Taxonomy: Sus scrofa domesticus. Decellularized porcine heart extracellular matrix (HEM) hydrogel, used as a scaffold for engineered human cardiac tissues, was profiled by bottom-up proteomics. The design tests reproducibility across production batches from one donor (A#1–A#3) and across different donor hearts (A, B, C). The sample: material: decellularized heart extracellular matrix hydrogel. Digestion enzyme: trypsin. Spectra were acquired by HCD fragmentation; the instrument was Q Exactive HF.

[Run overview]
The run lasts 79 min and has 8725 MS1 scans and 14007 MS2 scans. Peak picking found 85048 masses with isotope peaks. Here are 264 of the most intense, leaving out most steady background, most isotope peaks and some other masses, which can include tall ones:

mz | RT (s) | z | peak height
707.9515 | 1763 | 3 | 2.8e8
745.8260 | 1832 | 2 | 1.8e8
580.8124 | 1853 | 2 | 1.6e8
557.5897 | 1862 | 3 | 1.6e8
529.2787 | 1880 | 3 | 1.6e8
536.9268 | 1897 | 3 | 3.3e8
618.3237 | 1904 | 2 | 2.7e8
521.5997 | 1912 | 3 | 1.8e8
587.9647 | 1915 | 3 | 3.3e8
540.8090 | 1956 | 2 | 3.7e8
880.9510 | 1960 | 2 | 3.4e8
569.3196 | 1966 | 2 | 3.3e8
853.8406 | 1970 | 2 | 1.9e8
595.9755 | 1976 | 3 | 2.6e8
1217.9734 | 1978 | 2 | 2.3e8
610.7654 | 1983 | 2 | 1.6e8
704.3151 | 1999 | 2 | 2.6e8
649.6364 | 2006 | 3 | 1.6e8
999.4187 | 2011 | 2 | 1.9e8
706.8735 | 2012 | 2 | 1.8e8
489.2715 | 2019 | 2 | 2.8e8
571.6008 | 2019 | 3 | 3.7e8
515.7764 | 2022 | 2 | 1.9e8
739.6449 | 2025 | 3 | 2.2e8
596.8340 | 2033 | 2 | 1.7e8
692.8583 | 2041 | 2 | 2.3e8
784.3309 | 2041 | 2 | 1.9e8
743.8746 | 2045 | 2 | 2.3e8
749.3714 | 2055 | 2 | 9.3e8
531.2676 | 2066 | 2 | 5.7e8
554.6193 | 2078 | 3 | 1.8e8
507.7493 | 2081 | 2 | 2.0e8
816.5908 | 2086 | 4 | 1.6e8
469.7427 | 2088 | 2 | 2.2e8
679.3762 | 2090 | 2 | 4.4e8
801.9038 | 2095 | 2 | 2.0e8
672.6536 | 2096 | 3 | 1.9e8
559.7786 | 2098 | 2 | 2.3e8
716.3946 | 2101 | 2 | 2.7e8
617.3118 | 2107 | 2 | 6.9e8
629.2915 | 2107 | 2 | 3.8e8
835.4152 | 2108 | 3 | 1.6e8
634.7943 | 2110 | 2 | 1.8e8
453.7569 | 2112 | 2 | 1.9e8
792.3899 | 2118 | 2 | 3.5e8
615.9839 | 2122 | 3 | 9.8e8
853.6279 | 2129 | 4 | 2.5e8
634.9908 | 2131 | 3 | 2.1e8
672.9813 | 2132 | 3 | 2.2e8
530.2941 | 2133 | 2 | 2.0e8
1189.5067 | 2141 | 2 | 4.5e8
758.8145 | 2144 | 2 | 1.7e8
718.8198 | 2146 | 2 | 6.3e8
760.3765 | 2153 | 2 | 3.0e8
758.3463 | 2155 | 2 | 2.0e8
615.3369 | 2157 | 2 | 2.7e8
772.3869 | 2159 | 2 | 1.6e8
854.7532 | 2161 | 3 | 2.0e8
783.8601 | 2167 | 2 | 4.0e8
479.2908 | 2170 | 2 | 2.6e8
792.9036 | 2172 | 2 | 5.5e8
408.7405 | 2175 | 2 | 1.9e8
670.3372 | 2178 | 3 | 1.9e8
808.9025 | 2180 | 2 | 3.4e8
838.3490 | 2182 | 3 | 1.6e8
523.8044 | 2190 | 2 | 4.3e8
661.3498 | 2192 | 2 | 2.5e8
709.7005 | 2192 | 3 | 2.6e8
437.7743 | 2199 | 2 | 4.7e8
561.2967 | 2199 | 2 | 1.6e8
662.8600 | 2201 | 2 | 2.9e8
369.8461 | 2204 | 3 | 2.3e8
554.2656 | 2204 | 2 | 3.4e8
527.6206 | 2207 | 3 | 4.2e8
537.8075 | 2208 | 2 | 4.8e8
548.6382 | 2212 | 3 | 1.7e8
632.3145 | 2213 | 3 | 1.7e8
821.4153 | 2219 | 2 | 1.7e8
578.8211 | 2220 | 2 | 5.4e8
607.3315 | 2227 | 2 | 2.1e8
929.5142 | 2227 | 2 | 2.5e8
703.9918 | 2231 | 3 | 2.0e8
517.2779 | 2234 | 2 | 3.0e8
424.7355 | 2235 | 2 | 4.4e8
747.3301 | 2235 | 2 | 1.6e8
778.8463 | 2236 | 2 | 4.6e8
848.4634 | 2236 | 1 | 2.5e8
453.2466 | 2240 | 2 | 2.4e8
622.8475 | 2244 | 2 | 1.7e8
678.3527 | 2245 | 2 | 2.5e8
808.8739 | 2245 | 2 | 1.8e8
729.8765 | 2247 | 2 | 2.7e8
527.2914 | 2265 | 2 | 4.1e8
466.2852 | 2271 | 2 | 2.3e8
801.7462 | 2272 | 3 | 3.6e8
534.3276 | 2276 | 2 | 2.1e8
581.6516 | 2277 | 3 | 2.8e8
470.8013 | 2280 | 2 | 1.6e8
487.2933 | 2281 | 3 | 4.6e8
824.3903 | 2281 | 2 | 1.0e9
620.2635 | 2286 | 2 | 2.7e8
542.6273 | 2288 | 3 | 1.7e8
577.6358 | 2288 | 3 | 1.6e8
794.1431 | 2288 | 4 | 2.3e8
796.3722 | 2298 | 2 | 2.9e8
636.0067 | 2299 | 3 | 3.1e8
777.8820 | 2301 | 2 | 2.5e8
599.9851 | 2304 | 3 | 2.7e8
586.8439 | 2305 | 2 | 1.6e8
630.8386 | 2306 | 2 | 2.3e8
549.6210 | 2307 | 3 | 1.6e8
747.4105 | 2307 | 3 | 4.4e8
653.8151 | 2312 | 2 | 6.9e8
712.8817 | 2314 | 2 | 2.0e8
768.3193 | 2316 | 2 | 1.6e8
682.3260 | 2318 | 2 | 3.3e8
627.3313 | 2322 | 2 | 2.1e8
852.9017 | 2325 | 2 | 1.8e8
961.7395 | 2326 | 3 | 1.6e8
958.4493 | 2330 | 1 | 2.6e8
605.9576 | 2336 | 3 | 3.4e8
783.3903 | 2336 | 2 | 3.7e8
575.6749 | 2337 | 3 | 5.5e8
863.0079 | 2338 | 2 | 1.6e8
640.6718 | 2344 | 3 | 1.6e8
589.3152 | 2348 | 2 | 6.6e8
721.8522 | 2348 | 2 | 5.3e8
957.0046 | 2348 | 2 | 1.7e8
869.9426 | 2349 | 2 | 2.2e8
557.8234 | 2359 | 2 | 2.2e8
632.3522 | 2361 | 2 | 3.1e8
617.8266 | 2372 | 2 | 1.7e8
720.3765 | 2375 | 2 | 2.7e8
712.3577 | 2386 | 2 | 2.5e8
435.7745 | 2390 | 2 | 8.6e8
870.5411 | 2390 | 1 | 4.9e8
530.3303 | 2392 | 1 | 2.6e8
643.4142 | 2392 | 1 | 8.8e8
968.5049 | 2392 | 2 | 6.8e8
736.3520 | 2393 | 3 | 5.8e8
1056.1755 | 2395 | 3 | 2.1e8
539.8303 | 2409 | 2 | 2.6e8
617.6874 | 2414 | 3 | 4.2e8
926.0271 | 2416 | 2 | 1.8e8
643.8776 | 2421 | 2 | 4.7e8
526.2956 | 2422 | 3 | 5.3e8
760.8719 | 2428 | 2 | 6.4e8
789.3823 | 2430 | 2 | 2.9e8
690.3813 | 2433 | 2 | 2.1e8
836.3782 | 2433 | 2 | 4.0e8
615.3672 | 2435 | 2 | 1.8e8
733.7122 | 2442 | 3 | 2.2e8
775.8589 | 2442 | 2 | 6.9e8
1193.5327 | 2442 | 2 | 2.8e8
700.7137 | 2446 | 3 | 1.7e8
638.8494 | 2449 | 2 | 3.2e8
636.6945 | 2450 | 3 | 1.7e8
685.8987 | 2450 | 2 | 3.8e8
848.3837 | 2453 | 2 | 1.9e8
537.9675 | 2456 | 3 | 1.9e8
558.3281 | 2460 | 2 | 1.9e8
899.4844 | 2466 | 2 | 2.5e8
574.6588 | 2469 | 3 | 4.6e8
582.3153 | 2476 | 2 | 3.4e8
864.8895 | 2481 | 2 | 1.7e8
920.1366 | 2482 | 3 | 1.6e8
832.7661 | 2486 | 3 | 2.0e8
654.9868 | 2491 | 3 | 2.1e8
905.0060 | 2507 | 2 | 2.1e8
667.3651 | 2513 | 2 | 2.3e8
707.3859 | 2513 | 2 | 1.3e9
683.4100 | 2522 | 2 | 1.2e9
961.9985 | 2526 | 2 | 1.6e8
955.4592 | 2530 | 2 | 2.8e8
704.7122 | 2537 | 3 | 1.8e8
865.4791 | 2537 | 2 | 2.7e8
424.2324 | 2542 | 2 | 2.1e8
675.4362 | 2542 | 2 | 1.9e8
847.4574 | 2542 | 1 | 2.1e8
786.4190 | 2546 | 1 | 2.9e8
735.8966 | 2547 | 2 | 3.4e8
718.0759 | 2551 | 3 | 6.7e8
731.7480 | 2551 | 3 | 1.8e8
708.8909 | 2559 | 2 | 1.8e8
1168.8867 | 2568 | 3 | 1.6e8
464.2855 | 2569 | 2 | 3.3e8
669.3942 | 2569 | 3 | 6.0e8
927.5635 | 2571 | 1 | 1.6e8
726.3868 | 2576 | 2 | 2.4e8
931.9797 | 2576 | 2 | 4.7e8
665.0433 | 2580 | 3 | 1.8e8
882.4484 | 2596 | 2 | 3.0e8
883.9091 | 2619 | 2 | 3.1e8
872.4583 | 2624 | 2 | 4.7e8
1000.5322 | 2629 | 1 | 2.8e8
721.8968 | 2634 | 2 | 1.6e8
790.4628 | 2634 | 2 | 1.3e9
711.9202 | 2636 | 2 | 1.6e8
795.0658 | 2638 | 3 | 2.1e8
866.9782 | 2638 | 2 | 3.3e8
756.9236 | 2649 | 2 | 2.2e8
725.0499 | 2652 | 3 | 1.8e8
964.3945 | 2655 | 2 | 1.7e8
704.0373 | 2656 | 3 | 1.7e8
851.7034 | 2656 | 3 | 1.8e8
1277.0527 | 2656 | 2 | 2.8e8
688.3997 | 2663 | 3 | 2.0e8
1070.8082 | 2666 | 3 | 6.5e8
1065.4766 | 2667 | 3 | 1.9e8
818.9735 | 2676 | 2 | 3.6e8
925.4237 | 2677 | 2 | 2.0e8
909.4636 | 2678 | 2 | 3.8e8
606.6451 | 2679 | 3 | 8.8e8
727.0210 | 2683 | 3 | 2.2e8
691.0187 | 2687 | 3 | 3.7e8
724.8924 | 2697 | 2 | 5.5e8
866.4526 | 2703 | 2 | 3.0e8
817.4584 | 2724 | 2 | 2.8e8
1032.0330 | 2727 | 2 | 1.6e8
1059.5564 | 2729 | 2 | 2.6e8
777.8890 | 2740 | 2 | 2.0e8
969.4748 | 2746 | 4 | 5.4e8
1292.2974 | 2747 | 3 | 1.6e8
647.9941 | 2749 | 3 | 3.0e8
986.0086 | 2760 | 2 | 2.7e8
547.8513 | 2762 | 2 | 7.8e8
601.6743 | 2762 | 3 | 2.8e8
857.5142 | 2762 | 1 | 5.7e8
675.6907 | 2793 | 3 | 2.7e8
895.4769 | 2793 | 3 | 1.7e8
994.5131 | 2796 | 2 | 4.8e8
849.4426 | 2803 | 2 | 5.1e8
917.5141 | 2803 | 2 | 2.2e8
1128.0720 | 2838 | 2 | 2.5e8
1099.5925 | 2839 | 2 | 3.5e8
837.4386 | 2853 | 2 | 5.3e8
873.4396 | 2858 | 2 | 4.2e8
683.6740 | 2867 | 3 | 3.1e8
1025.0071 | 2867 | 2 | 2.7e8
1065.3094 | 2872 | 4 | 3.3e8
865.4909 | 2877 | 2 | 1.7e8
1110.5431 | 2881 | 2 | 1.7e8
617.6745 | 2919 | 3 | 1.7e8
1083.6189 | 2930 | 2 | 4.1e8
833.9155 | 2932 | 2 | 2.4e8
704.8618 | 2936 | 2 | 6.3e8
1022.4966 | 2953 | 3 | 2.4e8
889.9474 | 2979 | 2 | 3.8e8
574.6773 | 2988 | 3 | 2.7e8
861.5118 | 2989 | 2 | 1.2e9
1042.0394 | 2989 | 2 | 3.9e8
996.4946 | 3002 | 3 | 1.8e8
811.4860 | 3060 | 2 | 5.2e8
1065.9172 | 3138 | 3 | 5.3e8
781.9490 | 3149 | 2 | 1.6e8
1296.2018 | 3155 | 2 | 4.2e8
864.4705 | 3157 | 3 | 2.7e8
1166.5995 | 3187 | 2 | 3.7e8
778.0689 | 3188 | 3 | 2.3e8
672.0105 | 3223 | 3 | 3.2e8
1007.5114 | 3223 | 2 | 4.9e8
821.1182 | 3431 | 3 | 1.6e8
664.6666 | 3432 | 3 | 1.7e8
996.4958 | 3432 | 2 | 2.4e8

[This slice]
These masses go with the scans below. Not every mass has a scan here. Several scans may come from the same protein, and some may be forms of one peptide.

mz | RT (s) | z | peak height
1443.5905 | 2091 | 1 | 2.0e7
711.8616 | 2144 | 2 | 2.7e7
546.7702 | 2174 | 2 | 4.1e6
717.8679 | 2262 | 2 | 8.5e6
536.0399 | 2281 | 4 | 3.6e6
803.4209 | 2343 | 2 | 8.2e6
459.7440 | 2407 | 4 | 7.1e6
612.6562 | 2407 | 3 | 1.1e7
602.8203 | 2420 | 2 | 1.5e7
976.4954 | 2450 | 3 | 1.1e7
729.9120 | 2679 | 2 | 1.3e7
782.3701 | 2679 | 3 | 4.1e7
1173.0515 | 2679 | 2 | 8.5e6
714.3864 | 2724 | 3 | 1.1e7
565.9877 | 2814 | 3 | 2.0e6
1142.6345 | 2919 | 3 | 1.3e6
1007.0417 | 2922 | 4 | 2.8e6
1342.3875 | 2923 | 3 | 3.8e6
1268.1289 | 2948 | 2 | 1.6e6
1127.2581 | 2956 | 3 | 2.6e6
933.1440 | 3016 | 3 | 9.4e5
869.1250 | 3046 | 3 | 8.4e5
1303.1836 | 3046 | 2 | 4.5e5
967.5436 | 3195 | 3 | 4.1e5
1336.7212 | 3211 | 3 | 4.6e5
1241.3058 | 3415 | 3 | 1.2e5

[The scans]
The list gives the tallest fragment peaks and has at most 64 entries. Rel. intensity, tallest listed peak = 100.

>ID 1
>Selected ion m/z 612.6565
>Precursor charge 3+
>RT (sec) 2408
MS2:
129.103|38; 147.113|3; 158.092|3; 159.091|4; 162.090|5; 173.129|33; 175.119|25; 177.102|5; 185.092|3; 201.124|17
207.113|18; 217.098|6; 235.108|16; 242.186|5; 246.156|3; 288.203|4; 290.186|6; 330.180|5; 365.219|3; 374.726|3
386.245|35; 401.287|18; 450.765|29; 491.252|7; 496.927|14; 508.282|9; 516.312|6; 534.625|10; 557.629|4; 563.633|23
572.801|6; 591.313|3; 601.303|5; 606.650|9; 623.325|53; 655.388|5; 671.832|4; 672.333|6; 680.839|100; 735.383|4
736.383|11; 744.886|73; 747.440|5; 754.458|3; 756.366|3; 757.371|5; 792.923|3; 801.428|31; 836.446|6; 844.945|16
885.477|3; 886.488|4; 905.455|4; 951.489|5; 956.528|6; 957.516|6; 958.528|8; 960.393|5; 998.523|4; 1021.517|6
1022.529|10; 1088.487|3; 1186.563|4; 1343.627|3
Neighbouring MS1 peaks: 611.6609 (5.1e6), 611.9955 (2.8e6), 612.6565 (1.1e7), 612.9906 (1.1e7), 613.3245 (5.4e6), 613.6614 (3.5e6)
Potential peptides:
1. FSLKDTEDEVRDIIR | 99%
Peak assignments: 175.119 (y1), 288.203 (y2), 401.287 (y3), 516.312 (y4), 386.245 (y6^2), 450.765 (y7^2), 508.282 (y8^2), 572.801 (y9^2), 623.325 (y10^2), 680.839 (y11^2), 744.886 (y12^2), 496.927 (y12^3), 801.428 (y13^2), 534.625 (y13^3), 844.945 (y14^2), 563.633 (y14^3), 235.108 (b2), 591.313 (b5), 158.092 (y1-17), 655.388 (y5-17), 754.458 (y6-17), 998.523 (y8-17), 671.832 (y11-18^2), 217.098 (b2-18), 330.180 (b3-18), 207.113 (a2), 606.650 (parent-18^3), 173.129 (int(SL-28)), 201.124 (int(SL)), 242.186 (int(LK)), 672.333 (y11-18^2 M+1)

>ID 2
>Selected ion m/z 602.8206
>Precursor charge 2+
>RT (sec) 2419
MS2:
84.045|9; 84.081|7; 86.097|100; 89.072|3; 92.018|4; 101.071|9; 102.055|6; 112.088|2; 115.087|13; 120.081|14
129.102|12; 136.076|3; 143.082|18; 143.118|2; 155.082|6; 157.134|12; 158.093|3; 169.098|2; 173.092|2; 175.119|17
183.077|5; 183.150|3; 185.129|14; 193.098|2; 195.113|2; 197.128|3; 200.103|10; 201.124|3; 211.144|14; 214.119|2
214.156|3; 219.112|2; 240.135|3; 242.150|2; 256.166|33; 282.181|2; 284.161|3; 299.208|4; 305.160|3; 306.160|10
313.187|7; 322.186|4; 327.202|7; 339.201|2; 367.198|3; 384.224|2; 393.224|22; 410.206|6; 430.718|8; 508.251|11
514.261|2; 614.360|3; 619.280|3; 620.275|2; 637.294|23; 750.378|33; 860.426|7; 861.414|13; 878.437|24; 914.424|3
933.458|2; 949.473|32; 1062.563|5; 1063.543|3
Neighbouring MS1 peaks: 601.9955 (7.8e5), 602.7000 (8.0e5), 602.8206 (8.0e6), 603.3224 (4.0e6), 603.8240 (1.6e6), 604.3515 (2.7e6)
Potential peptides:
1. AALAQLEDAFR | 99%
Peak assignments: 175.119 (y1), 322.186 (y2), 393.224 (y3), 508.251 (y4), 637.294 (y5), 750.378 (y6), 878.437 (y7), 949.473 (y8), 1062.563 (y9), 143.082 (b2), 256.166 (b3), 327.202 (b4), 158.093 (y1-17), 305.160 (y2-17), 619.280 (y5-18), 860.426 (y7-18), 861.414 (y7-17), 430.718 (y7-18^2), 115.087 (a2), 299.208 (a4), 157.134 (int(AL-28)), 185.129 (int(AL)), 200.103 (int(AQ)), 214.156 (int(QL-28)), 219.112 (int(AF)), 242.150 (int(QL)), 313.187 (int(LAQ)), 384.224 (int(ALAQ)), 84.045 (imm(E-18)), 86.097 (imm(L/I)), 101.071 (imm(Q)), 102.055 (imm(E)), 112.088 (imm(R-17)), 120.081 (imm(F))

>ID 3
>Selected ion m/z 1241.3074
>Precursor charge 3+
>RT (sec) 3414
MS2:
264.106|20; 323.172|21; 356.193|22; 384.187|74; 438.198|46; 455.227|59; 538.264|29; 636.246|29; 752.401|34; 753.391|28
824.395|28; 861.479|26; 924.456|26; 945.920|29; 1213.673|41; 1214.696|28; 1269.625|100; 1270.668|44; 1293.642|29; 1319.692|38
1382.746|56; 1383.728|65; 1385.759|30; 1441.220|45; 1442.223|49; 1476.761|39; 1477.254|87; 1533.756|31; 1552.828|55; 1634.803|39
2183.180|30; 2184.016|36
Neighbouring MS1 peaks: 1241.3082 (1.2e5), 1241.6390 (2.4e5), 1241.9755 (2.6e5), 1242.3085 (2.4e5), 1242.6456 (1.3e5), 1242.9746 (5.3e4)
Potential peptides: unknown

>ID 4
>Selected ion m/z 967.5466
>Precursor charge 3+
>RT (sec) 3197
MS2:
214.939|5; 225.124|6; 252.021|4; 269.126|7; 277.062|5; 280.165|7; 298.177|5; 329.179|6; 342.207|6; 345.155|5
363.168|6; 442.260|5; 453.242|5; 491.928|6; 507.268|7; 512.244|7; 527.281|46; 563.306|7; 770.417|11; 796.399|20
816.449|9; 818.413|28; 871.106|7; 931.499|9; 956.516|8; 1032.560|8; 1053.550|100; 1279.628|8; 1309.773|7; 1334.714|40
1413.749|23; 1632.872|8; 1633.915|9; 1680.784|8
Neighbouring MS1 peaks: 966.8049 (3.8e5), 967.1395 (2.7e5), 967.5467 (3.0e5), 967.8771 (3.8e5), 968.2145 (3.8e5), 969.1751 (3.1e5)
Potential peptides:
1. IQNPVAFLSSVLPSLPAIPPTNAMGLPR | 60%
Peak assignments: 956.516 (y9), 1053.550 (y10), 527.281 (y10^2), 1334.714 (y13), 816.449 (y16^2), 453.242 (b4), 770.417 (b7), 225.124 (b2-17), 280.165 (int(LPS-18)), 298.177 (int(LPS))

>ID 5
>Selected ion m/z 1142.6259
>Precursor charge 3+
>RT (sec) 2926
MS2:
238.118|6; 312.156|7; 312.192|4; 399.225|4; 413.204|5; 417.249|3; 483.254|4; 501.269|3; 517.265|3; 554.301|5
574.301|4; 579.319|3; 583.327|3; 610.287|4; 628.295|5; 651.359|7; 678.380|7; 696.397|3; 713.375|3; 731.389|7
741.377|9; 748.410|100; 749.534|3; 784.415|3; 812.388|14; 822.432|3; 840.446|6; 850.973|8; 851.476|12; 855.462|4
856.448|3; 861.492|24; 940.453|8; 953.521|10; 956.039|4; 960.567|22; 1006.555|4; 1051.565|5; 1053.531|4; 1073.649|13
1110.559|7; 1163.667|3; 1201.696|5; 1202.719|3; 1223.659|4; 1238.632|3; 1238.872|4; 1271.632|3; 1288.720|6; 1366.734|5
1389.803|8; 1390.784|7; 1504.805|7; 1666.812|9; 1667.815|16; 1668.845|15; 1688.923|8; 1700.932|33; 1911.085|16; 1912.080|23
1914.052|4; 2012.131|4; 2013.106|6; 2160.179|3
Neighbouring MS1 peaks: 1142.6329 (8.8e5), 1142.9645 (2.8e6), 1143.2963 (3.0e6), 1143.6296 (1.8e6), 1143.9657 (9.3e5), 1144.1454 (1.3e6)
Potential peptides:
1. DLLGPTVSLTQAAFTPIPVDTSQIVLPPHLER | 99%
Peak assignments: 417.249 (y3), 554.301 (y4), 651.359 (y5), 748.410 (y6), 861.492 (y7), 960.567 (y8), 1073.649 (y9), 1201.696 (y10), 1288.720 (y11), 1389.803 (y12), 1504.805 (y13), 1700.932 (y15), 850.973 (y15^2), 1911.085 (y17), 956.039 (y17^2), 2012.131 (y18), 1006.555 (y18^2), 399.225 (b4), 696.397 (b7), 731.389 (y6-17), 579.319 (b6-18), 678.380 (b7-18), 312.156 (int(PVD)), 312.192 (int(TPI)), 413.204 (int(PVDT)), 574.301 (int(PPHLE)), 628.295 (int(PVDTSQ)), 851.476 (y15^2 M+1), 1912.080 (y17 M+1)

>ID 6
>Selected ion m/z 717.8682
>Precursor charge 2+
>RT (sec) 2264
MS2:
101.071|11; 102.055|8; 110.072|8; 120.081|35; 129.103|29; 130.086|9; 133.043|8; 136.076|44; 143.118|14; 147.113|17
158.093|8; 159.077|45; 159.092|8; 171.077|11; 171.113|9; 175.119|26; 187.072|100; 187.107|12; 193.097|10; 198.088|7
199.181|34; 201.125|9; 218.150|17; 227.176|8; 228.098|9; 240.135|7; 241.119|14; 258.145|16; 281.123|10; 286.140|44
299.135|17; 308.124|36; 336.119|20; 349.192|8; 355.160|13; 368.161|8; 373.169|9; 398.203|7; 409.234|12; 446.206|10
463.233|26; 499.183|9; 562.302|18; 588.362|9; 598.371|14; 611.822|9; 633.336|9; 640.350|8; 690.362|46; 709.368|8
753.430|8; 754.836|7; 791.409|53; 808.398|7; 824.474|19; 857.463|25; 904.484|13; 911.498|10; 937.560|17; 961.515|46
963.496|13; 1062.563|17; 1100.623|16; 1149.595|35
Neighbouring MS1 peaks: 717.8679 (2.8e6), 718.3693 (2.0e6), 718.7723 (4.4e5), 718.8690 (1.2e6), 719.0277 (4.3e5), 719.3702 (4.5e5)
Potential peptides:
1. DAVSTGLTGAVNMAK | 99%
Peak assignments: 147.113 (y1), 218.150 (y2), 349.192 (y3), 463.233 (y4), 562.302 (y5), 633.336 (y6), 690.362 (y7), 791.409 (y8), 961.515 (y10), 1062.563 (y11), 1149.595 (y12), 187.072 (b2), 286.140 (b3), 373.169 (b4), 129.103 (y1-18), 130.086 (y1-17), 201.125 (y2-17), 446.206 (y4-17), 355.160 (b4-18), 159.077 (a2), 258.145 (a3), 143.118 (int(AV-28)), 171.113 (int(AV)), 187.107 (int(VS))

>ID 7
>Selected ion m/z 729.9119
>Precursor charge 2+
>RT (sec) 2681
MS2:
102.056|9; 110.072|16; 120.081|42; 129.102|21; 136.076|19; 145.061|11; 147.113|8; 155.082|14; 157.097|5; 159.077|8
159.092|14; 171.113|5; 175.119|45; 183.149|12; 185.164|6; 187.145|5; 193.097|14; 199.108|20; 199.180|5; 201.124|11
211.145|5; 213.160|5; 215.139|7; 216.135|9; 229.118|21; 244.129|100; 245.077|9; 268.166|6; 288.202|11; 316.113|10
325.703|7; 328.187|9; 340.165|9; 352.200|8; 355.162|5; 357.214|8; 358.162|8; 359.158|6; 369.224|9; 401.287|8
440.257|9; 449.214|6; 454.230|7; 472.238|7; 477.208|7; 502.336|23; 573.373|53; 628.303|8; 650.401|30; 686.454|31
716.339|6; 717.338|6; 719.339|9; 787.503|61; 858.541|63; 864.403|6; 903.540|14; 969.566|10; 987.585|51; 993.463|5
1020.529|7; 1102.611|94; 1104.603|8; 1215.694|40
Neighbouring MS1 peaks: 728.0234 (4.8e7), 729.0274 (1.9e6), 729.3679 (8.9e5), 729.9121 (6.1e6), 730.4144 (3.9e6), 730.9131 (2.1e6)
Potential peptides:
1. SGVLDEATIATILR | 99%
Peak assignments: 175.119 (y1), 288.202 (y2), 401.287 (y3), 502.336 (y4), 573.373 (y5), 686.454 (y6), 787.503 (y7), 858.541 (y8), 987.585 (y9), 1102.611 (y10), 1215.694 (y11), 145.061 (b2), 244.129 (b3), 357.214 (b4), 472.238 (b5), 969.566 (y9-18), 454.230 (b5-18), 216.135 (a3), 129.102 (int(GV-28)), 157.097 (int(GV)), 185.164 (int(VL-28)), 187.145 (int(TI-28)), 201.124 (int(LD-28)), 213.160 (int(VL)), 215.139 (int(TI)), 229.118 (int(LD)), 245.077 (int(DE)), 316.113 (int(DEA)), 328.187 (int(VLD)), 358.162 (int(LDE)), 102.056 (imm(E))

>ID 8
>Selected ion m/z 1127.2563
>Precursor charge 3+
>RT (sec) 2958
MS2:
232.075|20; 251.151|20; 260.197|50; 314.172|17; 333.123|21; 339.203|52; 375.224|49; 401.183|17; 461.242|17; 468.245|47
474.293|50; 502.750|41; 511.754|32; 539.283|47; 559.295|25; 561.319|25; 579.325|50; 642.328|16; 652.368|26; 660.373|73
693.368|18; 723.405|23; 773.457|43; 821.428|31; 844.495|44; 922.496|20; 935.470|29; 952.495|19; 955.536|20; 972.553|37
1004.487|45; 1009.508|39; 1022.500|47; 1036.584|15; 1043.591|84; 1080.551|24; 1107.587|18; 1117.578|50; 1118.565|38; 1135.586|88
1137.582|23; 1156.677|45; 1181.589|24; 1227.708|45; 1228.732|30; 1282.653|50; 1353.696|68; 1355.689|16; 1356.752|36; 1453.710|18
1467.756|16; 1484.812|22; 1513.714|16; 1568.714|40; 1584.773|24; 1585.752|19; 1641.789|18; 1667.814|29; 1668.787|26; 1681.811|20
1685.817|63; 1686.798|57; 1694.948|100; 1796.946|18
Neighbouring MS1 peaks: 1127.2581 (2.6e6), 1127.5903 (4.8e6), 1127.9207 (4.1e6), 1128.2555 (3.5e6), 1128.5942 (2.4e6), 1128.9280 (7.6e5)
Potential peptides:
1. HLQTVNQNSIFAC[Carbamidomethyl]ATPLQEALAQALWVDIK | 99%
Peak assignments: 260.197 (y2), 375.224 (y3), 474.293 (y4), 660.373 (y5), 773.457 (y6), 844.495 (y7), 972.553 (y8), 1043.591 (y9), 1156.677 (y10), 1227.708 (y11), 1356.752 (y12), 1484.812 (y13), 1694.948 (y15), 251.151 (b2), 579.325 (b5), 693.368 (b6), 821.428 (b7), 935.470 (b8), 1022.500 (b9), 511.754 (b9^2), 1135.586 (b10), 1282.653 (b11), 1353.696 (b12), 1513.714 (b13), 1584.773 (b14), 1685.817 (b15), 955.536 (y8-17), 561.319 (b5-18), 1004.487 (b9-18), 502.750 (b9-18^2), 1117.578 (b10-18), 1118.565 (b10-17), 559.295 (b10-18^2), 1667.814 (b15-18), 1668.787 (b15-17), 1107.587 (a10), 232.075 (int(AC[Carbamidomethyl])), 314.172 (int(EAL)), 333.123 (int(C[Carbamidomethyl]AT)), 339.203 (int(PLQ)), 401.183 (int(WVD)), 468.245 (int(PLQE)), 539.283 (int(PLQEA)), 652.368 (int(PLQEAL))

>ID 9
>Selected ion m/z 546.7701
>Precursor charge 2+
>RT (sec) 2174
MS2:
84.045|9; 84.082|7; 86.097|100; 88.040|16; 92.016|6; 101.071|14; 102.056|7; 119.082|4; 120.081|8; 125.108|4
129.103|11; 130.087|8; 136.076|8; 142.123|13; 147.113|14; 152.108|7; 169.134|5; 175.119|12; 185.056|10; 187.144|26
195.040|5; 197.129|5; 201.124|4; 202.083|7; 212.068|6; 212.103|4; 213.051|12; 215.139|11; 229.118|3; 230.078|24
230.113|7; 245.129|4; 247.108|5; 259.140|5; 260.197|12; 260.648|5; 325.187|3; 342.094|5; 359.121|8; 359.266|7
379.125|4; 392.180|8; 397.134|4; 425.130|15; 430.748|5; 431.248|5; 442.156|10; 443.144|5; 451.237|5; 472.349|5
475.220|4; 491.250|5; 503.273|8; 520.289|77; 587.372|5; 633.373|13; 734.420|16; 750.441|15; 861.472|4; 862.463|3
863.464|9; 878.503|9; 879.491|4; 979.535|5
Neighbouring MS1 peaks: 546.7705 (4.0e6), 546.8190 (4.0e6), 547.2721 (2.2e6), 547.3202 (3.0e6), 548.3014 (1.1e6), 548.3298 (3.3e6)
Potential peptides:
1. DNETIPFTR | 99%
Peak assignments: 175.119 (y1), 520.289 (y4), 260.648 (y4^2), 633.373 (y5), 734.420 (y6), 863.464 (y7), 230.078 (b2), 359.121 (b3), 259.140 (y2-17), 212.068 (b2-18), 213.051 (b2-17), 342.094 (b3-17), 442.156 (b4-18), 443.144 (b4-17), 88.040 (a1), 202.083 (a2), 187.144 (int(TI-28)), 197.129 (int(TI-18)), 215.139 (int(TI)), 245.129 (int(PF)), 84.045 (imm(E-18)), 86.097 (imm(L/I)), 102.056 (imm(E)), 120.081 (imm(F))

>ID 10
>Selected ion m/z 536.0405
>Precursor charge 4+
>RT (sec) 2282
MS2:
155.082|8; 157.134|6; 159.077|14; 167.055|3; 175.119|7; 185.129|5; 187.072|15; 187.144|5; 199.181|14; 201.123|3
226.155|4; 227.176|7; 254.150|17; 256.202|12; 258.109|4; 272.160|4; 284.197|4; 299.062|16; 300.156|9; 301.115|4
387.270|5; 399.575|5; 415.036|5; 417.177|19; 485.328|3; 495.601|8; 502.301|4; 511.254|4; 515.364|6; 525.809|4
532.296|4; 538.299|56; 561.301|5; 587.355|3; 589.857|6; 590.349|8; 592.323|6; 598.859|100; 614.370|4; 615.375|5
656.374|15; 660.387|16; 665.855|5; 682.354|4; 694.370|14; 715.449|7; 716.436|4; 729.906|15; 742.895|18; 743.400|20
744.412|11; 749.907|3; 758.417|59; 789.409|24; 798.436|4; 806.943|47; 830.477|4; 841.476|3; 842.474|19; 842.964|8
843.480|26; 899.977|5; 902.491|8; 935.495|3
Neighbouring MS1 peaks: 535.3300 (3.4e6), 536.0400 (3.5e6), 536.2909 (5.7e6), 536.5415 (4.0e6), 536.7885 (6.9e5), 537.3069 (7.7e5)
Potential peptides:
1. GTIADAPGFDPLRDAEVLRK | 99%
Peak assignments: 515.364 (y4), 715.449 (y6), 830.477 (y7), 598.859 (y10^2), 399.575 (y10^3), 656.374 (y11^2), 729.906 (y12^2), 758.417 (y13^2), 806.943 (y14^2), 538.299 (y14^3), 899.977 (y16^2), 935.495 (y17^2), 159.077 (b2), 272.160 (b3), 589.857 (y10-18^2), 590.349 (y10-17^2), 749.907 (y13-17^2), 798.436 (y14-17^2), 254.150 (b3-18), 511.254 (b6-18), 155.082 (int(PG)), 157.134 (int(IA-28)), 185.129 (int(IA)), 187.072 (int(AD)), 258.109 (int(ADA)), 300.156 (int(IAD)), 417.177 (int(PGFD)), 682.354 (int(PLRDAE))

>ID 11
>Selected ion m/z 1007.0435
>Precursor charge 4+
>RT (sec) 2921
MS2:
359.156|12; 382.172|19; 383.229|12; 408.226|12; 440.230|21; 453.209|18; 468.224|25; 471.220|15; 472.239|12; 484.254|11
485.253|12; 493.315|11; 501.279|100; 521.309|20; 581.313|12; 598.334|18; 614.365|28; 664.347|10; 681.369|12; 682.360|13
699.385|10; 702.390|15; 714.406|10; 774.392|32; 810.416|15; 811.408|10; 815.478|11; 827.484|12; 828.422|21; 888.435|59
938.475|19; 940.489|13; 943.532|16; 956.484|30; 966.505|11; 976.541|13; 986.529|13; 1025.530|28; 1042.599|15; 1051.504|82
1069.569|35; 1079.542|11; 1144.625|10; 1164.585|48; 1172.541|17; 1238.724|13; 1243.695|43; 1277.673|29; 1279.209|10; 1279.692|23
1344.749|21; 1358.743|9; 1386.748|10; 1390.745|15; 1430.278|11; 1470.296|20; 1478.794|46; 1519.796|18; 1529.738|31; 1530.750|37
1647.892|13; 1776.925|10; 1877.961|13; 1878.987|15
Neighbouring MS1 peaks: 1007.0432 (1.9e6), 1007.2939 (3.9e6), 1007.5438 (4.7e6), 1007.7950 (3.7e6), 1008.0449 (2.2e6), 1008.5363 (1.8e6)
Potential peptides:
1. QIGWLTEQLPSGGTAPTLALLTEKELLLYNC[Carbamidomethyl]LPQTR | 99%
Peak assignments: 501.279 (y4), 614.365 (y5), 774.392 (y6), 888.435 (y7), 1051.504 (y8), 1164.585 (y9), 1277.673 (y10), 1390.745 (y11), 1519.796 (y12), 1647.892 (y13), 1776.925 (y14), 1877.961 (y15), 1144.625 (y19^2), 1243.695 (y21^2), 1279.209 (y22^2), 1386.748 (y25^2), 1430.278 (y26^2), 1478.794 (y27^2), 485.253 (b4), 598.334 (b5), 699.385 (b6), 828.422 (b7), 956.484 (b8), 1069.569 (b9), 484.254 (y4-17), 1470.296 (y27-17^2), 468.224 (b4-17), 581.313 (b5-17), 681.369 (b6-18), 682.360 (b6-17), 810.416 (b7-18), 811.408 (b7-17), 938.475 (b8-18), 359.156 (int(TEQ)), 383.229 (int(APTL)), 471.220 (int(PSGGTA)), 472.239 (int(LTEQ))

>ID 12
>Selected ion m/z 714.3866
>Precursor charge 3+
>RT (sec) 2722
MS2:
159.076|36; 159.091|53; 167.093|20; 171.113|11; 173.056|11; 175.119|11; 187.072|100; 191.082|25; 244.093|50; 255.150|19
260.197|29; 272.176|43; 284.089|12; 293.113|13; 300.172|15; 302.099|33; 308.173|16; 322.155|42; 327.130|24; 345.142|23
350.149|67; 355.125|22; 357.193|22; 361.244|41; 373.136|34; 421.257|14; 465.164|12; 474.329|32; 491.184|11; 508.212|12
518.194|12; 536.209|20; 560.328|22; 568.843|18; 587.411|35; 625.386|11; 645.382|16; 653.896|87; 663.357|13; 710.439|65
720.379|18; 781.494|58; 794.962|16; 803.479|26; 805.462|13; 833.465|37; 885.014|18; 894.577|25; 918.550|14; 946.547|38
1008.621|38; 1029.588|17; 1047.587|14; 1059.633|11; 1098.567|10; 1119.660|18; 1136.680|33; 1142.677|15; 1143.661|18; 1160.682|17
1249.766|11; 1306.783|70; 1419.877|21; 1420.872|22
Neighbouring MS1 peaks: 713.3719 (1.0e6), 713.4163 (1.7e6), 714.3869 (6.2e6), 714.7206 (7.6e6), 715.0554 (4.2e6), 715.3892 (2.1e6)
Potential peptides:
1. ADGEYWLGLQNLH[Carbamidomethyl]LLTLK | 90%
Peak assignments: 260.197 (y2), 361.244 (y3), 474.329 (y4), 587.411 (y5), 781.494 (y6), 894.577 (y7), 1008.621 (y8), 1136.680 (y9), 568.843 (y9^2), 1249.766 (y10), 625.386 (y10^2), 1306.783 (y11), 653.896 (y11^2), 1419.877 (y12), 710.439 (y12^2), 803.479 (y13^2), 885.014 (y14^2), 187.072 (b2), 244.093 (b3), 373.136 (b4), 1119.660 (y9-17), 560.328 (y9-17^2), 645.382 (y11-17^2), 794.962 (y13-17^2), 355.125 (b4-18), 518.194 (b5-18), 159.076 (a2), 345.142 (a4), 171.113 (int(LG)), 173.056 (int(DG)), 272.176 (int(WL-28)), 284.089 (int(DGE-18)), 293.113 (int(EY)), 300.172 (int(WL)), 302.099 (int(DGE)), 308.173 (int(LH[Carbamidomethyl])), 322.155 (int(YW-28)), 350.149 (int(YW)), 357.193 (int(WLG)), 421.257 (int(LH[Carbamidomethyl]L)), 465.164 (int(DGEY)), 159.091 (imm(W)), 1420.872 (y12 M+1)

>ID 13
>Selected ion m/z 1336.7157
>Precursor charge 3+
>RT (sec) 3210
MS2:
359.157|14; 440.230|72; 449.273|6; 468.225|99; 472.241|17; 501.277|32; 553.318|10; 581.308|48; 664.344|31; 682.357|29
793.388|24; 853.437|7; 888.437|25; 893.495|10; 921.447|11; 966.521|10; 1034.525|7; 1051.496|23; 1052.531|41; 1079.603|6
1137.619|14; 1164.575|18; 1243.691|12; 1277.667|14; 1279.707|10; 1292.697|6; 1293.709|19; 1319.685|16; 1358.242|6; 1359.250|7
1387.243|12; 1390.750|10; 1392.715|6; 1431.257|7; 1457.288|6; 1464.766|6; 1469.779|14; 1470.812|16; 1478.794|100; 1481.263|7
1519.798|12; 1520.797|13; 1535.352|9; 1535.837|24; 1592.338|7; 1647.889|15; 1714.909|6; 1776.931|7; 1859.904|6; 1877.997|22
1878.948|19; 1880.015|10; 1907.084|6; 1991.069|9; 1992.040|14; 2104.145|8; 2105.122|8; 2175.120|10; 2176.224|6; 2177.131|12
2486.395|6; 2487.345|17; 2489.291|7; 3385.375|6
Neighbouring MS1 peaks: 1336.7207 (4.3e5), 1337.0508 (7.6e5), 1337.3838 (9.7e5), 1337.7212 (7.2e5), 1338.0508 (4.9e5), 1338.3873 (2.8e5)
Against scan 11, this peptide measures about 17.02 Da lighter. Shared peaks include scan 11's y10, y11, y12, y13, y14, y15, y21^2 and y27^2. Shifted by that mass: scan 11's b4 to 468.225, b5 to 581.308, b6 to 682.357.
Potential peptides:
1. [Gln->pyro-Glu]-QIGWLTEQLPSGGTAPTLALLTEKELLLYNC[Carbamidomethyl]LPQTR | 99%
Peak assignments: 501.277 (y4), 888.437 (y7), 1051.496 (y8), 1164.575 (y9), 1277.667 (y10), 1390.750 (y11), 1519.798 (y12), 1647.889 (y13), 1776.931 (y14), 1877.997 (y15), 1991.069 (y16), 2104.145 (y17), 1243.691 (y21^2), 1358.242 (y24^2), 1478.794 (y27^2), 468.225 (b4), 581.308 (b5), 682.357 (b6), 1469.779 (y27-18^2), 664.344 (b6-18), 793.388 (b7-18), 921.447 (b8-18), 1034.525 (b9-18), 1470.812 (b28-17^2), 440.230 (a4), 359.157 (int(TEQ)), 472.241 (int(LTEQ)), 1520.797 (y12 M+1)

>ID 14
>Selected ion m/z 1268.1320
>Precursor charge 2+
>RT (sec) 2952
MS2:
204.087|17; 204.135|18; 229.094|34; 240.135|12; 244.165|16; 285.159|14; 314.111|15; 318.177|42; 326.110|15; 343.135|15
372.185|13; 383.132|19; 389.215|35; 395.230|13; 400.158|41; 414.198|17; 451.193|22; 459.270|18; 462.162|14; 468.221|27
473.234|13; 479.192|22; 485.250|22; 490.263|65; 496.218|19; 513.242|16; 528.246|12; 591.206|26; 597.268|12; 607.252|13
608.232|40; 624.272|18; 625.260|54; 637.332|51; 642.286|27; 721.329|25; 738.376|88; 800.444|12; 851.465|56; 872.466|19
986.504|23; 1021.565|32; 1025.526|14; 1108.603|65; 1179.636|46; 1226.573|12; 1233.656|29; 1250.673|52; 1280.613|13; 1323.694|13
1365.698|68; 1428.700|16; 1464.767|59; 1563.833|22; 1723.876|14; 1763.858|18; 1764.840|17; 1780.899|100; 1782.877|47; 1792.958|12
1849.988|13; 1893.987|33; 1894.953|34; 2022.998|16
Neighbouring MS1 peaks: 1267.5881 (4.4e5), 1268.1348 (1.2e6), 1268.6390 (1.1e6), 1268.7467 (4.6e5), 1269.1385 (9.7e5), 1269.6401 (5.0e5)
Potential peptides:
1. NNNGLEIGC[Carbamidomethyl]VVDAASGLLTFTANGK | 99%
Peak assignments: 204.135 (y2), 318.177 (y3), 389.215 (y4), 490.263 (y5), 637.332 (y6), 738.376 (y7), 851.465 (y8), 1021.565 (y10), 1108.603 (y11), 1179.636 (y12), 1250.673 (y13), 1365.698 (y14), 1464.767 (y15), 1563.833 (y16), 1723.876 (y17), 1780.899 (y18), 1893.987 (y19), 2022.998 (y20), 229.094 (b2), 343.135 (b3), 400.158 (b4), 513.242 (b5), 642.286 (b6), 372.185 (y4-17), 473.234 (y5-17), 1233.656 (y13-17), 1763.858 (y18-17), 326.110 (b3-17), 383.132 (b4-17), 496.218 (b5-17), 624.272 (b6-18), 625.260 (b6-17), 485.250 (a5), 414.198 (int(NGLE))

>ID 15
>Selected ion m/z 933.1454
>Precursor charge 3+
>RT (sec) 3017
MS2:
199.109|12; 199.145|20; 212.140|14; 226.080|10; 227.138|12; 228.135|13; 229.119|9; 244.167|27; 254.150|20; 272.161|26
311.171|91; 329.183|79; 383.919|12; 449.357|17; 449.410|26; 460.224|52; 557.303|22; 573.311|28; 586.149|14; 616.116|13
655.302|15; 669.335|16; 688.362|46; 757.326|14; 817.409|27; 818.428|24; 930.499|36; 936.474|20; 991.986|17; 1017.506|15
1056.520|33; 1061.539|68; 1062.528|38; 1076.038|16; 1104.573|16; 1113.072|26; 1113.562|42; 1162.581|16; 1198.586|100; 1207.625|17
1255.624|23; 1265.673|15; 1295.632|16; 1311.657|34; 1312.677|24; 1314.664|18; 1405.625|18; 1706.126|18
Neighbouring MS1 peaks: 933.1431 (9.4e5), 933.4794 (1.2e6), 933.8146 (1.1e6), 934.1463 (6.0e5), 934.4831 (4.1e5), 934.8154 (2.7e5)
Potential peptides:
1. [Carbamidomethyl]-ITGMLLEIDNSELLHMLESPESLR | 75%
Peak assignments: 688.362 (y6), 817.409 (y7), 930.499 (y8), 1061.539 (y9), 1198.586 (y10), 1311.657 (y11), 991.986 (y17^2), 1056.520 (y18^2), 1113.072 (y19^2), 272.161 (b2), 329.183 (b3), 460.224 (b4), 573.311 (b5), 1255.624 (b22^2), 254.150 (b2-18), 311.171 (b3-18), 244.167 (a2), 229.119 (int(ID))

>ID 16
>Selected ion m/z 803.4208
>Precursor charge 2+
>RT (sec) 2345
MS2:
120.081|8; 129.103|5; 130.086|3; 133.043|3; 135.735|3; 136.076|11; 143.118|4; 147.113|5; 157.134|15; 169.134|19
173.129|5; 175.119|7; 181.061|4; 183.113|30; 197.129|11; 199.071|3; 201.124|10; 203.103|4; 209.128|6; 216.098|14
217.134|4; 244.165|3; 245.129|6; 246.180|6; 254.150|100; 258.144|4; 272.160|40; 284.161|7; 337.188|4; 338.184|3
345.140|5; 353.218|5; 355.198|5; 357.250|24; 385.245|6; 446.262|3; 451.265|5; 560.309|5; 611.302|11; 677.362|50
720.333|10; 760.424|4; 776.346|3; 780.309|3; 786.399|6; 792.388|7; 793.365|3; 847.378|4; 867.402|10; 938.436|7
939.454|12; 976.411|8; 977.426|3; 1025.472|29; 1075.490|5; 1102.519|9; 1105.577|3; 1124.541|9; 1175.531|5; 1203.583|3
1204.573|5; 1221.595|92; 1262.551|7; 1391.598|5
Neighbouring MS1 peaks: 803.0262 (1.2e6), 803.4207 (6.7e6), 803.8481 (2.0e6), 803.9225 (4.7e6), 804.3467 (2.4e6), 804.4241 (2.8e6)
Potential peptides:
1. LSAIPVSAFC[Carbamidomethyl]NAEVK | 99%
Peak assignments: 147.113 (y1), 246.180 (y2), 446.262 (y4), 560.309 (y5), 720.333 (y6), 867.402 (y7), 938.436 (y8), 1025.472 (y9), 1124.541 (y10), 1221.595 (y11), 611.302 (y11^2), 201.124 (b2), 272.160 (b3), 385.245 (b4), 129.103 (y1-18), 130.086 (y1-17), 1203.583 (y11-18), 1204.573 (y11-17), 183.113 (b2-18), 254.150 (b3-18), 173.129 (a2), 244.165 (a3), 357.250 (a4), 169.134 (int(PV-28)), 197.129 (int(PV)), 258.144 (int(VSA)), 284.161 (int(PVS)), 355.198 (int(PVSA)), 120.081 (imm(F)), 133.043 (imm(C(cam)))
Further peaks fit a co-eluting peptide: SQEC[Carbamidomethyl]YFDPELYR, charge 2, m/z 803.85; its peaks: 175.119 (y1), 216.098 (b2), 338.184 (y2), 345.140 (b3), 451.265 (y3), 677.362 (y5), 792.388 (y6), 939.454 (y7), 1102.519 (y8), 1262.551 (y9), 1391.598 (y10)

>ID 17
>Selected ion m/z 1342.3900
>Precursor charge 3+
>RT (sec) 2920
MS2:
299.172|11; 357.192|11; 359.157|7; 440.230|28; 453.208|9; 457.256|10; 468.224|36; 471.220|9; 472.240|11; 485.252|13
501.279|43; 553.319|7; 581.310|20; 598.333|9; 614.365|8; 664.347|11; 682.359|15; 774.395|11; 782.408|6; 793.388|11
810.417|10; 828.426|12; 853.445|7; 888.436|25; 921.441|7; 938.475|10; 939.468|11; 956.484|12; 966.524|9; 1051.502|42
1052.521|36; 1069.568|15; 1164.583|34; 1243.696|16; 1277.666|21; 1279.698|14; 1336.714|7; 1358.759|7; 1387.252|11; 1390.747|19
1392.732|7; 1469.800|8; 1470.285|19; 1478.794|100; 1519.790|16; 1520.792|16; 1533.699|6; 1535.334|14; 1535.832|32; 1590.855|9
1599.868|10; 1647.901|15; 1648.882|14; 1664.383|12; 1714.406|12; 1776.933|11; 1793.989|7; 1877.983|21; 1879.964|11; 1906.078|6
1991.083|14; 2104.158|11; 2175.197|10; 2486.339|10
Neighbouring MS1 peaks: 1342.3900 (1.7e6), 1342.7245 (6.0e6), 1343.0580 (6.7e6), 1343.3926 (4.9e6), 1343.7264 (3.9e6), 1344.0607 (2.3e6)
Same neutral mass as scan 11, at another charge and at about the same time. Recurring here: scan 11's y10, y11, y12, y13, y14, y15, y21^2 and y27^2.
Potential peptides:
1. QIGWLTEQLPSGGTAPTLALLTEKELLLYNC[Carbamidomethyl]LPQTR | 99%
Peak assignments: 501.279 (y4), 614.365 (y5), 774.395 (y6), 888.436 (y7), 1051.502 (y8), 1164.583 (y9), 1277.666 (y10), 1390.747 (y11), 1519.790 (y12), 1647.901 (y13), 1776.933 (y14), 1877.983 (y15), 1991.083 (y16), 2104.158 (y17), 2175.197 (y18), 1243.696 (y21^2), 1478.794 (y27^2), 1535.334 (y28^2), 1714.406 (y31^2), 299.172 (b3), 485.252 (b4), 598.333 (b5), 828.426 (b7), 956.484 (b8), 1069.568 (b9), 1469.800 (y27-18^2), 1470.285 (y27-17^2), 1590.855 (y29-17^2), 468.224 (b4-17), 581.310 (b5-17), 682.359 (b6-17), 810.417 (b7-18), 938.475 (b8-18), 939.468 (b8-17), 457.256 (a4), 1336.714 (parent-17^3), 357.192 (int(IGW)), 359.157 (int(TEQ)), 471.220 (int(PSGGTA)), 472.240 (int(LTEQ)), 1520.792 (y12 M+1), 1535.832 (y28^2 M+1)

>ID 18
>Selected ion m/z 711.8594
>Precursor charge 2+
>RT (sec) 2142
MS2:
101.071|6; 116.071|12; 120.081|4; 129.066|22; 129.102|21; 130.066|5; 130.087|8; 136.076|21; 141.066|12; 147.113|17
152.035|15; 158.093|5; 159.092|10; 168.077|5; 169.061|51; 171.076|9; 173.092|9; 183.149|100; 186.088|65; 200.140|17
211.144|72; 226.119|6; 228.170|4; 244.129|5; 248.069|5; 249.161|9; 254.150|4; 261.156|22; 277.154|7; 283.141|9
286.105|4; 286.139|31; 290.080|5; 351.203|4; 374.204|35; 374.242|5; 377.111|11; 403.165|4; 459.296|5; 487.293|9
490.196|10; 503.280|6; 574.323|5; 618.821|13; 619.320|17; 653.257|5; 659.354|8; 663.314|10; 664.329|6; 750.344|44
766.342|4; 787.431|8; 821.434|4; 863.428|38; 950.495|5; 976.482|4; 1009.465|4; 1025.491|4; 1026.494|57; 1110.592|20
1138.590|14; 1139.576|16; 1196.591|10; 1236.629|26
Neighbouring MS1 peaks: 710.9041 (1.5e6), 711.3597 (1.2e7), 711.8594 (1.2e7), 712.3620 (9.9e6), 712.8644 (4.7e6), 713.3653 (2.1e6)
Potential peptides:
1. GQPLYLSC[Carbamidomethyl]ELNK selected as M+1 | 90%
Peak assignments: 147.113 (y1), 261.156 (y2), 374.242 (y3), 503.280 (y4), 663.314 (y5), 750.344 (y6), 863.428 (y7), 1026.494 (y8), 1139.576 (y9), 1236.629 (y10), 618.821 (y10^2), 186.088 (b2), 283.141 (b3), 129.102 (y1-18), 130.087 (y1-17), 244.129 (y2-17), 1009.465 (y8-17), 168.077 (b2-18), 169.061 (b2-17), 158.093 (a2), 183.149 (int(PL-28)), 211.144 (int(PL)), 226.119 (int(QP)), 248.069 (int(SC[Carbamidomethyl])), 249.161 (int(LY-28)), 277.154 (int(LY)), 290.080 (int(C[Carbamidomethyl]E)), 374.204 (int(PLY)), 377.111 (int(SC[Carbamidomethyl]E)), 403.165 (int(C[Carbamidomethyl]EL)), 487.293 (int(PLYL)), 490.196 (int(LSC[Carbamidomethyl]E)), 574.323 (int(PLYLS)), 101.071 (imm(Q)), 136.076 (imm(Y)), 619.320 (y10^2 M+1)

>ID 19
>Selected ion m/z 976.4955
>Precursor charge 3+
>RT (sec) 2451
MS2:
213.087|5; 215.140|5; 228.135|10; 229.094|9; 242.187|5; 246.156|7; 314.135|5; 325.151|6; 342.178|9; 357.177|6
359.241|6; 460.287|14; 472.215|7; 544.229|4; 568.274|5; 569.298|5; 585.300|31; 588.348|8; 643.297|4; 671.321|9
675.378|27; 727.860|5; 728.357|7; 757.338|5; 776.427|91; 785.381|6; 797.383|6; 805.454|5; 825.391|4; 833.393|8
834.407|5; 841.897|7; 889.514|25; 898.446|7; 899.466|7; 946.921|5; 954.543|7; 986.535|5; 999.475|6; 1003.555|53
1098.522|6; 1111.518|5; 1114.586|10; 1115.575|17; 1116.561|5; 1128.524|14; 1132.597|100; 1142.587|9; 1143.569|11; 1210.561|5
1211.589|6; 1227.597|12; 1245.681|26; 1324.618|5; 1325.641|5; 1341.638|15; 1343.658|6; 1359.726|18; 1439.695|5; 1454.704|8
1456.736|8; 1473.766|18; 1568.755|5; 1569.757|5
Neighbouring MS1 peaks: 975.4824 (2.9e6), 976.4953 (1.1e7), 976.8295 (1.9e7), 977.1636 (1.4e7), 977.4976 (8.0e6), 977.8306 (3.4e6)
Potential peptides:
1. IKNNDPDTTEVNLNNIENITSQTLAR | 99%
Peak assignments: 246.156 (y2), 359.241 (y3), 460.287 (y4), 588.348 (y5), 675.378 (y6), 776.427 (y7), 889.514 (y8), 1003.555 (y9), 1132.597 (y10), 1245.681 (y11), 1359.726 (y12), 1473.766 (y13), 1343.658 (y24^2), 242.187 (b2), 585.300 (b5), 797.383 (b7), 999.475 (b9), 1128.524 (b10), 1227.597 (b11), 1341.638 (b12), 671.321 (b12^2), 1454.704 (b13), 727.860 (b13^2), 1568.755 (b14), 841.897 (b15^2), 898.446 (b16^2), 986.535 (y9-17), 1114.586 (y10-18), 1115.575 (y10-17), 1456.736 (y13-17), 568.274 (b5-17), 1210.561 (b11-17), 833.393 (b15-17^2), 213.087 (int(DP)), 215.140 (int(IT)), 228.135 (int(NL)), 229.094 (int(NN)), 314.135 (int(PDT)), 342.178 (int(NLN)), 357.177 (int(NIE)), 472.215 (int(KNND)), 544.229 (int(PDTTE)), 643.297 (int(PDTTEV)), 728.357 (b13^2 M+1), 1569.757 (b14 M+1)

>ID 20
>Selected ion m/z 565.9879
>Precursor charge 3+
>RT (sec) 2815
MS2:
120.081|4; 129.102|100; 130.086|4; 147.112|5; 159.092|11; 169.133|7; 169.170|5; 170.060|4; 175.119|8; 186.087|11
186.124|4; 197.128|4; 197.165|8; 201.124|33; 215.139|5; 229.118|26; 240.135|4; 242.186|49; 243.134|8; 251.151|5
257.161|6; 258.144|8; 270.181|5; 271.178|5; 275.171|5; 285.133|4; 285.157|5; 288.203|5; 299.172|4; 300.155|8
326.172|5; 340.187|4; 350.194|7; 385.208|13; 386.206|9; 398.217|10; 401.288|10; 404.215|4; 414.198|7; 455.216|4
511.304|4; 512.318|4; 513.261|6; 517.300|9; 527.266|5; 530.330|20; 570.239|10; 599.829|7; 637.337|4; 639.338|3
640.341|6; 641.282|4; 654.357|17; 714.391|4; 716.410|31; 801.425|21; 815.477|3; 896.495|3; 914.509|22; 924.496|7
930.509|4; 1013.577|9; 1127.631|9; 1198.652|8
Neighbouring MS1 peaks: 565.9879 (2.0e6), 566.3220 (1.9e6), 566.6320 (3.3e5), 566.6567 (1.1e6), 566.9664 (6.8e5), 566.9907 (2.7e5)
Potential peptides:
1. [Carbamidomethyl]-VLDIANVLFHLEQK | 70%
Peak assignments: 147.112 (y1), 275.171 (y2), 404.215 (y3), 517.300 (y4), 654.357 (y5), 801.425 (y6), 914.509 (y7), 1013.577 (y8), 1198.652 (y10), 599.829 (y10^2), 270.181 (b2), 385.208 (b3), 130.086 (y1-17), 257.161 (y2-18), 258.144 (y2-17), 386.206 (y3-18), 896.495 (y7-18), 129.102 (a1), 242.186 (a2), 186.087 (int(AN)), 201.124 (int(LD-28)), 215.139 (int(LE-28)), 229.118 (int(LD)), 243.134 (int(LE)), 251.151 (int(HL)), 285.133 (int(FH)), 285.157 (int(ANV)), 299.172 (int(IAN)), 300.155 (int(DIA)), 398.217 (int(LFH)), 414.198 (int(DIAN)), 511.304 (int(LFHL)), 120.081 (imm(F))

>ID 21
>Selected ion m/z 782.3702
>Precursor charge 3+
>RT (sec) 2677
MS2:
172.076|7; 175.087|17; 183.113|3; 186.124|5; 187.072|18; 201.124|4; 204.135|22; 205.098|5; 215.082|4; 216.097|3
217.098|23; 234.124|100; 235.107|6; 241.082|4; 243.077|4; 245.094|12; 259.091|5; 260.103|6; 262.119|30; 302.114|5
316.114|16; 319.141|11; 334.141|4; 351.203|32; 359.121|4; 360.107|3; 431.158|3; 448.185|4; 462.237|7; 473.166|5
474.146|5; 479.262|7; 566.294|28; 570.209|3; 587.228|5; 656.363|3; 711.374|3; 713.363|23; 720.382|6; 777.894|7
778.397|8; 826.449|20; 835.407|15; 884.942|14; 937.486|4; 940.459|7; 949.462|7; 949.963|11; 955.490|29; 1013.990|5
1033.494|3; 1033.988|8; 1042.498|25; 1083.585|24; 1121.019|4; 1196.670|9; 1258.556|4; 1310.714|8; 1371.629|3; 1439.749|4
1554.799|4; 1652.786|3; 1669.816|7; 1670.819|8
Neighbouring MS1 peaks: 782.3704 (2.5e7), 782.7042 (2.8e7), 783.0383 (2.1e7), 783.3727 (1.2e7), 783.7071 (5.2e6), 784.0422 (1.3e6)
Potential peptides:
1. NFGEEVDDENLKELFSQFGK | 99%
Peak assignments: 204.135 (y2), 351.203 (y3), 479.262 (y4), 566.294 (y5), 713.363 (y6), 826.449 (y7), 955.490 (y8), 1083.585 (y9), 1196.670 (y10), 1310.714 (y11), 1439.749 (y12), 720.382 (y12^2), 777.894 (y13^2), 1669.816 (y14), 835.407 (y14^2), 884.942 (y15^2), 949.462 (y16^2), 1013.990 (y17^2), 1042.498 (y18^2), 262.119 (b2), 319.141 (b3), 448.185 (b4), 186.124 (y2-18), 462.237 (y4-17), 937.486 (y8-18), 711.374 (y12-18^2), 1652.786 (y14-17), 940.459 (y16-18^2), 1033.494 (y18-18^2), 1033.988 (y18-17^2), 245.094 (b2-17), 302.114 (b3-17), 431.158 (b4-17), 234.124 (a2), 187.072 (int(GE)), 205.098 (int(FG)), 216.097 (int(SQ)), 217.098 (int(FS-18)), 235.107 (int(FS)), 241.082 (int(EE-18)), 259.091 (int(EE)), 316.114 (int(GEE)), 334.141 (int(FGE)), 359.121 (int(DEN)), 360.107 (int(DDE)), 474.146 (int(DDEN)), 778.397 (y13^2 M+1), 949.963 (y16^2 M+1), 1670.819 (y14 M+1)

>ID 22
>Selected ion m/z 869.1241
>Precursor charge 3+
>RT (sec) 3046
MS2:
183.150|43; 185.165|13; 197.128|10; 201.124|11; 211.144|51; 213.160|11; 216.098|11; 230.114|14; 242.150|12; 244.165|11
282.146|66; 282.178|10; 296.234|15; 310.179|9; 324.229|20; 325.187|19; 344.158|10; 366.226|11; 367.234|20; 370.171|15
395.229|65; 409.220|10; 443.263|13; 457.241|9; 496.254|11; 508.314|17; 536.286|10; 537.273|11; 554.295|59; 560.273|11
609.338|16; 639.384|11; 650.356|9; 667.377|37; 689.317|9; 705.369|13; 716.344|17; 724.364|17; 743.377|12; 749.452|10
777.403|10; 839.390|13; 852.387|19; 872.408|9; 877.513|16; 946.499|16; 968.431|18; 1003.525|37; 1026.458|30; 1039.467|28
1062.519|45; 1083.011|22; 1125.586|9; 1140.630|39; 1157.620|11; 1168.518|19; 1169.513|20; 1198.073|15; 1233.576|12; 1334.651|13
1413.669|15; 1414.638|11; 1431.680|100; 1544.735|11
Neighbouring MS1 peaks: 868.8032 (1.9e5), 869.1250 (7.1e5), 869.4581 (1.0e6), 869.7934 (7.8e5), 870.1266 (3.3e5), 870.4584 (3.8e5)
Potential peptides:
1. [Acetyl]-AAPLIPLSQQIPTGNPLYESYYK | 99%
Peak assignments: 310.179 (y2), 560.273 (y4), 689.317 (y5), 852.387 (y6), 1062.519 (y8), 1233.576 (y10), 1431.680 (y12), 716.344 (y12^2), 282.146 (b3), 395.229 (b4), 508.314 (b5), 1413.669 (y12-18), 1414.638 (y12-17), 367.234 (a4), 324.229 (int(PLI)), 325.187 (int(NPL)), 344.158 (int(SQQ)), 370.171 (int(PTGN)), 457.241 (int(LSQQ)), 554.295 (int(PLSQQ)), 667.377 (int(PLSQQI))

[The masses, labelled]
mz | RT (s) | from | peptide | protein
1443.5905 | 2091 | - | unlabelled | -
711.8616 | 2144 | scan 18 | GQPLYLSC[Carbamidomethyl]ELNK selected as M+1 | Titin (A0A8D0P1X1)
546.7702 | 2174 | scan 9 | DNETIPFTR | MYPN
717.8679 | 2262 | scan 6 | DAVSTGLTGAVNMAK | Perilipin-4 (A0A8D1HU09)
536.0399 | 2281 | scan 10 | GTIADAPGFDPLRDAEVLRK | Annexin (A0A480XZU6)
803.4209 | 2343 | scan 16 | LSAIPVSAFC[Carbamidomethyl]NAEVK | KYAT3
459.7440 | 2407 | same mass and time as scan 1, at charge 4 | FSLKDTEDEVRDIIR | Ryanodine receptor 2 (A0A4X1UPM2)
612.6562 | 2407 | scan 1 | FSLKDTEDEVRDIIR | Ryanodine receptor 2 (A0A4X1UPM2)
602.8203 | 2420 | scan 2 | AALAQLEDAFR | Perilipin-4 (A0A8D1HU09)
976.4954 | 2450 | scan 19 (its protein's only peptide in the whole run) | IKNNDPDTTEVNLNNIENITSQTLAR | Leiomodin-2 (A0A8D1MN60) (rests on one peptide)
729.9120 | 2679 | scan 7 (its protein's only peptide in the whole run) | SGVLDEATIATILR | OXSR1 (rests on one peptide)
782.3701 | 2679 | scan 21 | NFGEEVDDENLKELFSQFGK | PABPC4
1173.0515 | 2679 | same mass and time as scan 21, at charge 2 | NFGEEVDDENLKELFSQFGK | PABPC4
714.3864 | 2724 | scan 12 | ADGEYWLGLQNLH[Carbamidomethyl]LLTLK | Microfibril-associated glycoprotein 4 (A0A8D1KC06)
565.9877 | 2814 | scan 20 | [Carbamidomethyl]-VLDIANVLFHLEQK (uncertain) | Ryanodine receptor 2 (A0A4X1UPM2), if the peptide is right
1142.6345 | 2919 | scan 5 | DLLGPTVSLTQAAFTPIPVDTSQIVLPPHLER | Ryanodine receptor 2 (A0A4X1UPM2)
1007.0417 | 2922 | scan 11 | QIGWLTEQLPSGGTAPTLALLTEKELLLYNC[Carbamidomethyl]LPQTR | SNTA1
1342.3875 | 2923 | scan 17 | QIGWLTEQLPSGGTAPTLALLTEKELLLYNC[Carbamidomethyl]LPQTR | SNTA1
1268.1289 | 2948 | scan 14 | NNNGLEIGC[Carbamidomethyl]VVDAASGLLTFTANGK | Ryanodine receptor 2 (A0A4X1UPM2)
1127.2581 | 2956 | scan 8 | HLQTVNQNSIFAC[Carbamidomethyl]ATPLQEALAQALWVDIK | KYAT3
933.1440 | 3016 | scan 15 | [Carbamidomethyl]-ITGMLLEIDNSELLHMLESPESLR (uncertain) | PABPC4, if the peptide is right
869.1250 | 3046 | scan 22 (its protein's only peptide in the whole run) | [Acetyl]-AAPLIPLSQQIPTGNPLYESYYK | EPS15L1 (rests on one peptide)
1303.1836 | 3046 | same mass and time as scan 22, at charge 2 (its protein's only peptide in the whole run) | [Acetyl]-AAPLIPLSQQIPTGNPLYESYYK | EPS15L1 (rests on one peptide)
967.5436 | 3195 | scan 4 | IQNPVAFLSSVLPSLPAIPPTNAMGLPR (uncertain) | MYPN, if the peptide is right
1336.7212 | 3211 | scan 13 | [Gln->pyro-Glu]-QIGWLTEQLPSGGTAPTLALLTEKELLLYNC[Carbamidomethyl]LPQTR | SNTA1
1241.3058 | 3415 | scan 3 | unlabelled | -

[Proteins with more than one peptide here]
- Scans 1, 5 and 14: 3 peptides of Ryanodine receptor 2 (A0A4X1UPM2). These scans cover residues 849-880, 1501-1525 and 3497-3511 of its 4967 residues. Scan 20 may belong here too.
- Scans 2 and 6: 2 peptides of Perilipin-4 (A0A8D1HU09). These scans cover residues 698-712 and 1749-1759 of its 1899 residues.
- Scans 8 and 16: 2 peptides of Kynurenine--oxoglutarate transaminase 3 (KYAT3, A0A8D1N135). These scans cover residues 391-420 and 498-512 of its 545 residues.